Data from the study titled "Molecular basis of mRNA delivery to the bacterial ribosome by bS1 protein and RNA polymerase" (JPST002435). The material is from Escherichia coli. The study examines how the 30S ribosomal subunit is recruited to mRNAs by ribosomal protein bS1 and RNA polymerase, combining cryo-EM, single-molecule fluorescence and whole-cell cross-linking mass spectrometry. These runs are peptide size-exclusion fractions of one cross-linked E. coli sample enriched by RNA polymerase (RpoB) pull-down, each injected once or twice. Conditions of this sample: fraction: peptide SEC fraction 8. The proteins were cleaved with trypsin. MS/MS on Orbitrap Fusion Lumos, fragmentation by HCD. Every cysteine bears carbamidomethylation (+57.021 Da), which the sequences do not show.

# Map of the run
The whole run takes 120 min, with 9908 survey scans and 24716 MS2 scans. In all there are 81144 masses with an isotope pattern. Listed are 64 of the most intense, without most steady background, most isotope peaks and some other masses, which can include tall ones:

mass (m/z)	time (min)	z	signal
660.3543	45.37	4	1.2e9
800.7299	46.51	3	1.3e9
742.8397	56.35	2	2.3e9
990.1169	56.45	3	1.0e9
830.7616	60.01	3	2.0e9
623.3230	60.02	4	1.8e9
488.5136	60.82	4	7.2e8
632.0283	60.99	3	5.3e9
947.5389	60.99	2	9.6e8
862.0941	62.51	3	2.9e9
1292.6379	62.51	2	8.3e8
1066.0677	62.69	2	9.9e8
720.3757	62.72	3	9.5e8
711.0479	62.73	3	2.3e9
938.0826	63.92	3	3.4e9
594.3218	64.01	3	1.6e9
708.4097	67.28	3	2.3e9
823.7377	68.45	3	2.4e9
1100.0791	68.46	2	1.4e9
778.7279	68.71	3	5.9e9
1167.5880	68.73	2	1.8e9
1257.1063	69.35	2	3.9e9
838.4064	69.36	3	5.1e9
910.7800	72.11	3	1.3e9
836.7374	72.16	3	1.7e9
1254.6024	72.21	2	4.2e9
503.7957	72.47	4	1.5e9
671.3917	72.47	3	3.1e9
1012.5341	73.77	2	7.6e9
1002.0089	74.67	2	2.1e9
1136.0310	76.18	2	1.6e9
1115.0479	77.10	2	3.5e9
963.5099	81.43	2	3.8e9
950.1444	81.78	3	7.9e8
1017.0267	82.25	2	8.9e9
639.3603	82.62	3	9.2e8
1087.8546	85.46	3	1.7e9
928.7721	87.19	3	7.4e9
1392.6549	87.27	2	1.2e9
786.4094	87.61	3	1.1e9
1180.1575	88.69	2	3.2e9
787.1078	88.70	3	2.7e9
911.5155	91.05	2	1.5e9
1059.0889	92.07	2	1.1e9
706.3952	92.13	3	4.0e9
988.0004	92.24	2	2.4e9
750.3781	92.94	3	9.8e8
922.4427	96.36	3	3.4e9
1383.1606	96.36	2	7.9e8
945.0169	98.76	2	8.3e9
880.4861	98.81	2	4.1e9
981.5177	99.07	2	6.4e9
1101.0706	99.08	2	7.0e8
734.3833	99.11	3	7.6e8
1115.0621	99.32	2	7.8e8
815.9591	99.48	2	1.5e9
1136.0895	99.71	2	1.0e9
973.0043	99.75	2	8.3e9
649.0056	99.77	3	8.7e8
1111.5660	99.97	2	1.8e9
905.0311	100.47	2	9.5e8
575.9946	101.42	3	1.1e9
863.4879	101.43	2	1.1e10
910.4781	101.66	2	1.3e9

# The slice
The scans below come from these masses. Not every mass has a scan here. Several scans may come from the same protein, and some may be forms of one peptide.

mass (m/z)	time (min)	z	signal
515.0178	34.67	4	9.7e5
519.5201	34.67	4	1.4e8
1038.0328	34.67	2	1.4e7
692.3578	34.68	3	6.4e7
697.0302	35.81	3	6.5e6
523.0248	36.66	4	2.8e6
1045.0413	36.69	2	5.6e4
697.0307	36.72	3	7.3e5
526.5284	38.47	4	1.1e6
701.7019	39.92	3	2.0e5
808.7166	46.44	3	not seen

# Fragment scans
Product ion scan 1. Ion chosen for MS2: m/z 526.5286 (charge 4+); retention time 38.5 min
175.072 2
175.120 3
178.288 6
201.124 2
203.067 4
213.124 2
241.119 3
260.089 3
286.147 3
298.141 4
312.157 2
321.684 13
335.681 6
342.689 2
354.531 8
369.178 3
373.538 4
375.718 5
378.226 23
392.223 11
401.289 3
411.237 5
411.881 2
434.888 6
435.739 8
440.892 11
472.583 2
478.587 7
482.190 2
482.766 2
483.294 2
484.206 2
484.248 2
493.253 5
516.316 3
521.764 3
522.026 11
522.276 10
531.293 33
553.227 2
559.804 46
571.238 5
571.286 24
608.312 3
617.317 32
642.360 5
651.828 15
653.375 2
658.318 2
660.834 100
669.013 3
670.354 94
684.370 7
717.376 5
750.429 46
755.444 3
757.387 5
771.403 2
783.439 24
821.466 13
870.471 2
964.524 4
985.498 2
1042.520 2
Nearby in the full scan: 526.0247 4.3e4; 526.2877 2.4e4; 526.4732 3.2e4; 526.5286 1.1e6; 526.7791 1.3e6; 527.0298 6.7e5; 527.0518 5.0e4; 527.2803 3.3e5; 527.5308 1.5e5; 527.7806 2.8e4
Match: VE(me)RGDVISDGPE(me)APHDILR, 0.45 or VER(me)GDVISDGPE(me)APHDILR, 0.20 or VERGD(me)VISDGPE(me)APHDILR, 0.20
Positional isomers that this scan does not fully resolve.
Protein: DNA-directed RNA polymerase subunit beta' (rpoC, P0A8T8)
Marked peaks (first sequence): 175.12: y1 | 401.29: y3 | 516.32: y4 | 653.38: y5 | 750.43: y6 | 375.72: y6 2+ | 821.47: y7 | 411.24: y7 2+ | 964.52: y8 | 482.77: y8 2+ | 531.29: y9 2+ | 354.53: y9 3+ | 559.80: y10 2+ | 373.54: y10 3+ | 617.32: y11 2+ | 411.88: y11 3+ | 660.83: y12 2+ | 440.89: y12 3+ | 717.38: y13 2+ | 478.59: y13 3+ | 571.29: b5 | 286.15: b5 2+ | 670.35: b6 | 335.68: b6 2+ | 783.44: b7 | 392.22: b7 2+ | 870.47: b8 | 435.74: b8 2+ | 985.50: b9 | 493.25: b9 2+ | 1042.52: b10 | 521.76: b10 2+ | 608.31: y11-H2O 2+ | 651.83: y12-H2O 2+ | 484.25: b9-H2O 2+ | 642.36: a6 | 755.44: a7 | 522.03: p-H2O 4+ | 522.28: p-NH3 4+ | 175.07: int(SD-CO) | 201.12: int(IS) | 203.07: int(SD) | 213.12: int(PE(me)-CO) | 241.12: int(PE(me)) | 260.09: int(SDG) | 298.14: int(GPE(me)) | 312.16: int(PE(me)A) | 369.18: int(GPE(me)A)

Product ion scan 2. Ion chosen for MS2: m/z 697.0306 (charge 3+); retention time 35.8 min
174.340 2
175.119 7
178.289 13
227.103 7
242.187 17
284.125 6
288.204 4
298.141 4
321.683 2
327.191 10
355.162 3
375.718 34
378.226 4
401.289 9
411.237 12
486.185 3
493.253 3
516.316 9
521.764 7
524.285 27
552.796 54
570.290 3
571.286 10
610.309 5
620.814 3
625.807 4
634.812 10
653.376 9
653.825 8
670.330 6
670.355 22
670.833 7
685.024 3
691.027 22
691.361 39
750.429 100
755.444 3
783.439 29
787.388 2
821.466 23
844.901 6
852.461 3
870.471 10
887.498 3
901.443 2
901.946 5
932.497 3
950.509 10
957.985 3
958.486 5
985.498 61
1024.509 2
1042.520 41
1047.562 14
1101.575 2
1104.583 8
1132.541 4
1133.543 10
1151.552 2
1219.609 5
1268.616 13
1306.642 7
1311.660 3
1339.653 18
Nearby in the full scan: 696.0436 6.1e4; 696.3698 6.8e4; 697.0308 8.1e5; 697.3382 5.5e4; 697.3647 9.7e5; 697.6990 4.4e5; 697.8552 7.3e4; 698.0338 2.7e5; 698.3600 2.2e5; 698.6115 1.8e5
Match: VE(me)RGDVISDGPEAPHDILR, 0.45 or VER(me)GDVISDGPEAPHDILR, 0.20 or VERGD(me)VISDGPEAPHDILR, 0.20
Positional isomers that this scan does not fully resolve.
Protein: DNA-directed RNA polymerase subunit beta' (rpoC, P0A8T8)
Marked peaks (first sequence): 175.12: y1 | 288.20: y2 | 401.29: y3 | 516.32: y4 | 653.38: y5 | 327.19: y5 2+ | 750.43: y6 | 375.72: y6 2+ | 821.47: y7 | 411.24: y7 2+ | 950.51: y8 | 1047.56: y9 | 524.29: y9 2+ | 1104.58: y10 | 552.80: y10 2+ | 1219.61: y11 | 610.31: y11 2+ | 1306.64: y12 | 653.83: y12 2+ | 571.29: b5 | 670.36: b6 | 783.44: b7 | 870.47: b8 | 985.50: b9 | 493.25: b9 2+ | 1042.52: b10 | 521.76: b10 2+ | 570.29: b11 2+ | 1268.62: b12 | 634.81: b12 2+ | 1339.65: b13 | 670.33: b13 2+ | 787.39: b15 2+ | 844.90: b16 2+ | 901.44: b17 2+ | 957.99: b18 2+ | 932.50: y8-H2O | 852.46: b8-H2O | 1024.51: b10-H2O | 625.81: b12-H2O 2+ | 755.44: a7 | 1311.66: a13 | 691.03: p-H2O 3+ | 691.36: p-NH3 3+ | 227.10: int(PE) | 284.13: int(GPE) | 298.14: int(PEA) | 355.16: int(GPEA) | 670.83: b13 2+ isotope | 901.95: b17 2+ isotope | 958.49: b18 2+ isotope

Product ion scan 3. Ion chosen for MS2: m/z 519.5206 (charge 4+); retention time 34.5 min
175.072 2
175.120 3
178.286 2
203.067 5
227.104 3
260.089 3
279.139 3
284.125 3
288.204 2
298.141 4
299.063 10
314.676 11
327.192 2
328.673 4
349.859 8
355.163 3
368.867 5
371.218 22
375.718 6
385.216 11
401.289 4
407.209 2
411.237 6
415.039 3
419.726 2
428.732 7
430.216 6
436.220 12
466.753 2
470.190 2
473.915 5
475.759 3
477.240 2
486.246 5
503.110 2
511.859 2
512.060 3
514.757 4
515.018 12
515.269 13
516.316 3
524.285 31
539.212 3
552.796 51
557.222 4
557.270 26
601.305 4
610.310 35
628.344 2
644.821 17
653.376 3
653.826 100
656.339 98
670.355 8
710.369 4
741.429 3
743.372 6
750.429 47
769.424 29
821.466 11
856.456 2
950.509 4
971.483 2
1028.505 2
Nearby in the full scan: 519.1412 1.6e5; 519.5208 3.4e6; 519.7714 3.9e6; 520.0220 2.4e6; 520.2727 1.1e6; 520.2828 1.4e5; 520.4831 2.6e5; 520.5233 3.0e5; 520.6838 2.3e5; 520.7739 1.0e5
Match: VERGDVISDGPEAPHDILR, 0.99
Protein: DNA-directed RNA polymerase subunit beta' (rpoC, P0A8T8)
Marked peaks: 175.12: y1 | 288.20: y2 | 401.29: y3 | 516.32: y4 | 653.38: y5 | 327.19: y5 2+ | 750.43: y6 | 375.72: y6 2+ | 821.47: y7 | 411.24: y7 2+ | 950.51: y8 | 475.76: y8 2+ | 524.29: y9 2+ | 349.86: y9 3+ | 552.80: y10 2+ | 368.87: y10 3+ | 610.31: y11 2+ | 407.21: y11 3+ | 653.83: y12 2+ | 436.22: y12 3+ | 710.37: y13 2+ | 473.92: y13 3+ | 557.27: b5 | 279.14: b5 2+ | 656.34: b6 | 328.67: b6 2+ | 769.42: b7 | 856.46: b8 | 428.73: b8 2+ | 971.48: b9 | 486.25: b9 2+ | 1028.51: b10 | 514.76: b10 2+ | 466.75: y8-H2O 2+ | 601.31: y11-H2O 2+ | 644.82: y12-H2O 2+ | 419.73: b8-H2O 2+ | 477.24: b9-H2O 2+ | 628.34: a6 | 741.43: a7 | 515.02: p-H2O 4+ | 515.27: p-NH3 4+ | 175.07: int(SD-CO) | 203.07: int(SD) | 227.10: int(PE) | 260.09: int(SDG) | 284.13: int(GPE) | 298.14: int(PEA) | 355.16: int(GPEA)

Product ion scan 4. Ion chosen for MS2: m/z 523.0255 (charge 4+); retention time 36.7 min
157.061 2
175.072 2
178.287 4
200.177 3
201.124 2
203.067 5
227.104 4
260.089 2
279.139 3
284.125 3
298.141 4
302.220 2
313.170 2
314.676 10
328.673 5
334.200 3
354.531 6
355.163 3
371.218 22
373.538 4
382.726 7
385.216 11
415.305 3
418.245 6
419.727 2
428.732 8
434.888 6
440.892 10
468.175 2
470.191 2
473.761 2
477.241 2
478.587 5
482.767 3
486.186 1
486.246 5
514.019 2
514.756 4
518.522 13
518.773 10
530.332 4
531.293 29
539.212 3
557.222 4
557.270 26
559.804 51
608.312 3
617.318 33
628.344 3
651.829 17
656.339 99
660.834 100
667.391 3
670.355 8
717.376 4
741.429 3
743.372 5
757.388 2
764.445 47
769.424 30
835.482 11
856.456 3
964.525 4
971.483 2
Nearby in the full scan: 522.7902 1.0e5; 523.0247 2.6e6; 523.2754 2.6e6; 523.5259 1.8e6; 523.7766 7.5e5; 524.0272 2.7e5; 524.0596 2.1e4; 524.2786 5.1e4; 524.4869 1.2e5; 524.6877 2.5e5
Against scan 3, this peptide measures about 14.02 Da heavier. Shared peaks include that scan's b6, b6 2+, b7, b8, b8 2+, b9, b9 2+ and b10 2+. Moved by the same mass, divided by the ion's charge: that scan's y2 to 302.22, y3 to 415.31, y4 to 530.33, y5 to 667.39, y5 2+ to 334.20.
Match: VERGDVISDGPEAPHDILR(me), 0.80 or VERGDVISDGPEAPHD(me)ILR, 0.05
Positional isomers that this scan does not fully resolve.
Protein: DNA-directed RNA polymerase subunit beta' (rpoC, P0A8T8)
Marked peaks (first sequence): 302.22: y2 | 415.31: y3 | 530.33: y4 | 667.39: y5 | 334.20: y5 2+ | 764.45: y6 | 382.73: y6 2+ | 835.48: y7 | 418.25: y7 2+ | 964.53: y8 | 482.77: y8 2+ | 531.29: y9 2+ | 354.53: y9 3+ | 559.80: y10 2+ | 373.54: y10 3+ | 617.32: y11 2+ | 660.83: y12 2+ | 440.89: y12 3+ | 717.38: y13 2+ | 478.59: y13 3+ | 557.27: b5 | 279.14: b5 2+ | 656.34: b6 | 328.67: b6 2+ | 769.42: b7 | 856.46: b8 | 428.73: b8 2+ | 971.48: b9 | 486.25: b9 2+ | 514.76: b10 2+ | 473.76: y8-H2O 2+ | 608.31: y11-H2O 2+ | 651.83: y12-H2O 2+ | 419.73: b8-H2O 2+ | 477.24: b9-H2O 2+ | 201.12: a2 | 628.34: a6 | 741.43: a7 | 518.52: p-H2O 4+ | 518.77: p-NH3 4+ | 175.07: int(SD-CO) | 203.07: int(SD) | 227.10: int(PE) | 260.09: int(SDG) | 284.13: int(GPE) | 298.14: int(PEA) | 355.16: int(GPEA)

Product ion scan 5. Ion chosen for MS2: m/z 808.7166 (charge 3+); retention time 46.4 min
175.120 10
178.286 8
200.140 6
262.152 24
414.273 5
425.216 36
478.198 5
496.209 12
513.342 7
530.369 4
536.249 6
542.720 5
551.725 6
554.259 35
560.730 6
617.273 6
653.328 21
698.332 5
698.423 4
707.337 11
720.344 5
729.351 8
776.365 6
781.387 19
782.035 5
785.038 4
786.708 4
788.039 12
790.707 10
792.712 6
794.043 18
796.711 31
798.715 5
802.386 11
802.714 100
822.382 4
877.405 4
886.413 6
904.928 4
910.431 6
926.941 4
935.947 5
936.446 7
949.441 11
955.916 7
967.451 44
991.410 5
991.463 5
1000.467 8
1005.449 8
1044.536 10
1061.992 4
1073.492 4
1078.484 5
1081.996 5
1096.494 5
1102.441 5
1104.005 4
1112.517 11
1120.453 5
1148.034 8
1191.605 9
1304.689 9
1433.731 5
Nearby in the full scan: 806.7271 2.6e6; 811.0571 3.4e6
Match: KATIVNAGSSDFLEGEQVEYSR with an aluminium ion in place of three protons (+23.958 Da); the site is not settled, 0.90
Protein: DNA-directed RNA polymerase subunit beta' (rpoC, P0A8T8)
Marked peaks: 175.12: y1 | 262.15: y2 | 425.22: y3 | 554.26: y4 | 653.33: y5 | 781.39: y6 | 910.43: y7 | 967.45: y8 | 1120.45: y9 | 560.73: y9 2+ | 617.27: y10 2+ | 200.14: b2 | 414.27: b4 | 513.34: b5 | 698.42: b7 | 1044.54: b11 | 1191.61: b12 | 1304.69: b13 | 729.35: b14 2+ | 822.38: b16 2+ | 886.41: b17 2+ | 935.95: b18 2+ | 1000.47: b19 2+ | 1082.00: b20 2+ | 536.25: y4-H2O | 949.44: y8-H2O | 1102.44: y9-H2O | 551.73: y9-H2O 2+ | 1104.01: y20-H2O 2+ | 720.34: b14-H2O 2+ | 877.41: b17-H2O 2+ | 926.94: b18-H2O 2+ | 991.46: b19-H2O 2+ | 1073.49: b20-NH3 2+ | 802.71: p-H2O 3+ | 936.45: b18 2+ isotope

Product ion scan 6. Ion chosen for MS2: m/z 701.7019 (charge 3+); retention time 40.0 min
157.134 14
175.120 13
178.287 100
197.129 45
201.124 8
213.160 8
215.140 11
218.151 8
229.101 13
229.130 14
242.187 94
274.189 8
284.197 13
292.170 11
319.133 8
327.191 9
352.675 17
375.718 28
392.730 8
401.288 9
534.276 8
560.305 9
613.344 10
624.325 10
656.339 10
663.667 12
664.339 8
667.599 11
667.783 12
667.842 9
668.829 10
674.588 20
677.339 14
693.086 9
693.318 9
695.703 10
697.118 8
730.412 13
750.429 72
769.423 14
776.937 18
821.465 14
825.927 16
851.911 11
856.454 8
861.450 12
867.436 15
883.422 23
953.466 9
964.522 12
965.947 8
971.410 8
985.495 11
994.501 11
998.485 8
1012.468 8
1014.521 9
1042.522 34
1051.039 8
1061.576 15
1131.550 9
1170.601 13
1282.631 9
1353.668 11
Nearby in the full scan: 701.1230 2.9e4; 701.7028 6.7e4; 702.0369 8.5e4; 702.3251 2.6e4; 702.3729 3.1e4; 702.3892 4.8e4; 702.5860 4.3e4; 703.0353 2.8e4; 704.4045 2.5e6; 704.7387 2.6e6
Match: none found

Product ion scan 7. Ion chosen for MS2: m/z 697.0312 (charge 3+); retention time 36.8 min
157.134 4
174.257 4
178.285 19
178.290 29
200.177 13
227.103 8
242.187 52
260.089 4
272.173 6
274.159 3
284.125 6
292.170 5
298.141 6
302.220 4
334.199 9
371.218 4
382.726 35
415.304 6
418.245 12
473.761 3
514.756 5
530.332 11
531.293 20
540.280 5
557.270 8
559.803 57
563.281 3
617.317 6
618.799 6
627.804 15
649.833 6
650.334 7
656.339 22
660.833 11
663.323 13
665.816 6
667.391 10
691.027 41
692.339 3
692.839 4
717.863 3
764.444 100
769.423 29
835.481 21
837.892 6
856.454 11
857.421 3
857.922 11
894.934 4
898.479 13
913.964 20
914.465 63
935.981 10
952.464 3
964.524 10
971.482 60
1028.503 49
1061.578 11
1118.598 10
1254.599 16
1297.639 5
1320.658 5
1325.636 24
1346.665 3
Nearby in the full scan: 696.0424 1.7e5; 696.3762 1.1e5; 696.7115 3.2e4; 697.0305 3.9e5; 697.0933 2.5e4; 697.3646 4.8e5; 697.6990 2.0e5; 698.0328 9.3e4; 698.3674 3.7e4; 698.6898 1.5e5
Against scan 3, the neutral mass is about 14.02 Da heavier. Shared peaks include that scan's b5, b6, b7, b8, b9, b10 and b10 2+. Moved by the same mass, divided by the ion's charge: scan 3's y2 to 302.22, y3 to 415.30, y4 to 530.33, y5 to 667.39, y5 2+ to 334.20.
Match: VERGDVISDGPEAPHDILR(me), 0.85
Protein: DNA-directed RNA polymerase subunit beta' (rpoC, P0A8T8)
Marked peaks: 302.22: y2 | 415.30: y3 | 530.33: y4 | 667.39: y5 | 334.20: y5 2+ | 764.44: y6 | 382.73: y6 2+ | 835.48: y7 | 418.25: y7 2+ | 964.52: y8 | 1061.58: y9 | 531.29: y9 2+ | 1118.60: y10 | 559.80: y10 2+ | 617.32: y11 2+ | 1320.66: y12 | 660.83: y12 2+ | 557.27: b5 | 656.34: b6 | 769.42: b7 | 856.45: b8 | 971.48: b9 | 1028.50: b10 | 514.76: b10 2+ | 563.28: b11 2+ | 1254.60: b12 | 627.80: b12 2+ | 1325.64: b13 | 663.32: b13 2+ | 837.89: b16 2+ | 473.76: y8-H2O 2+ | 618.80: b12-H2O 2+ | 1297.64: a13 | 691.03: p-H2O 3+ | 227.10: int(PE) | 260.09: int(SDG) | 284.13: int(GPE) | 298.14: int(PEA)

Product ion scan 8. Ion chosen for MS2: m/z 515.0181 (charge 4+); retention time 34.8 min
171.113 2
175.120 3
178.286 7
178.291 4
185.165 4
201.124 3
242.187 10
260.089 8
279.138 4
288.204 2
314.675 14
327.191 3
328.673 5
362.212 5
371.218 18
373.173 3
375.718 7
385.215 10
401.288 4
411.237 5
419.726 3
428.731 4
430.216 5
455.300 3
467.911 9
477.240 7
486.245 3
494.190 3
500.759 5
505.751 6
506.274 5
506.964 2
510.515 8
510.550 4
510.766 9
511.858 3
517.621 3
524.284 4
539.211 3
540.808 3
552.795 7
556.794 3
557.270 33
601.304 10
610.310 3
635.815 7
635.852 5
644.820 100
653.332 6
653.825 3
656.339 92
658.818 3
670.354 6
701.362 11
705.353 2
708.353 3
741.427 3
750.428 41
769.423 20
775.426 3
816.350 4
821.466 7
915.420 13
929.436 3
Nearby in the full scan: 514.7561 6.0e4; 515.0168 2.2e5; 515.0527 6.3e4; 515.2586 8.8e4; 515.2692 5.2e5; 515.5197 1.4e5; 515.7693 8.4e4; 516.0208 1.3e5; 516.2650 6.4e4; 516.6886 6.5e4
Against scan 3, this peptide measures about 18.01 Da lighter. Recurring here: scan 3's y3, y5 2+, y6, y6 2+, y7, y7 2+, y9 2+ and y10 2+. Moved by the same mass, divided by the ion's charge: that scan's b9 2+ to 477.24, b10 2+ to 505.75, y11 2+ to 601.30, y12 2+ to 644.82, y12 3+ to 430.22.
Match: VERGDVISD(-h2o)GPEAPHDILR, 0.55 or VERGDVIS(-h2o)DGPEAPHDILR, 0.30
Positional isomers that this scan does not fully resolve.
Protein: DNA-directed RNA polymerase subunit beta' (rpoC, P0A8T8)
Marked peaks (first sequence): 175.12: y1 | 288.20: y2 | 401.29: y3 | 327.19: y5 2+ | 750.43: y6 | 375.72: y6 2+ | 821.47: y7 | 411.24: y7 2+ | 524.28: y9 2+ | 552.80: y10 2+ | 601.30: y11 2+ | 644.82: y12 2+ | 430.22: y12 3+ | 701.36: y13 2+ | 467.91: y13 3+ | 653.33: y18 3+ | 557.27: b5 | 279.14: b5 2+ | 656.34: b6 | 328.67: b6 2+ | 769.42: b7 | 428.73: b8 2+ | 477.24: b9 2+ | 505.75: b10 2+ | 635.82: y12-H2O 2+ | 419.73: b8-H2O 2+ | 201.12: a2 | 741.43: a7 | 510.52: p-H2O 4+ | 510.77: p-NH3 4+

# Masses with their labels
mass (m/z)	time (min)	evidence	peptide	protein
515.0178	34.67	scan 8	VERGDVISD(-h2o)GPEAPHDILR (site uncertain)	rpoC
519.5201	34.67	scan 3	VERGDVISDGPEAPHDILR	rpoC
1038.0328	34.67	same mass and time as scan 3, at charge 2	VERGDVISDGPEAPHDILR	rpoC
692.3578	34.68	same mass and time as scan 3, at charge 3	VERGDVISDGPEAPHDILR	rpoC
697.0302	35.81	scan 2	VE(me)RGDVISDGPEAPHDILR (site uncertain)	rpoC
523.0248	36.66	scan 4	VERGDVISDGPEAPHDILR(me) (site uncertain)	rpoC
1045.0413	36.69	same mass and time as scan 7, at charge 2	VERGDVISDGPEAPHDILR(me)	rpoC
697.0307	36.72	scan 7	VERGDVISDGPEAPHDILR(me)	rpoC
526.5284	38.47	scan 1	VE(me)RGDVISDGPE(me)APHDILR (site uncertain)	rpoC
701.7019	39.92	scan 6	unknown	-
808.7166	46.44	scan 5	KATIVNAGSSDFLEGEQVEYSR with an aluminium ion in place of three protons (+23.958 Da) (unlocalised)	rpoC

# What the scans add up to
- Scans 1, 2, 3, 4, 5, 7 and 8: 2 peptides of DNA-directed RNA polymerase subunit beta' (rpoC, P0A8T8). These scans cover residues 1204-1222 and 1263-1284 of its 1407 residues.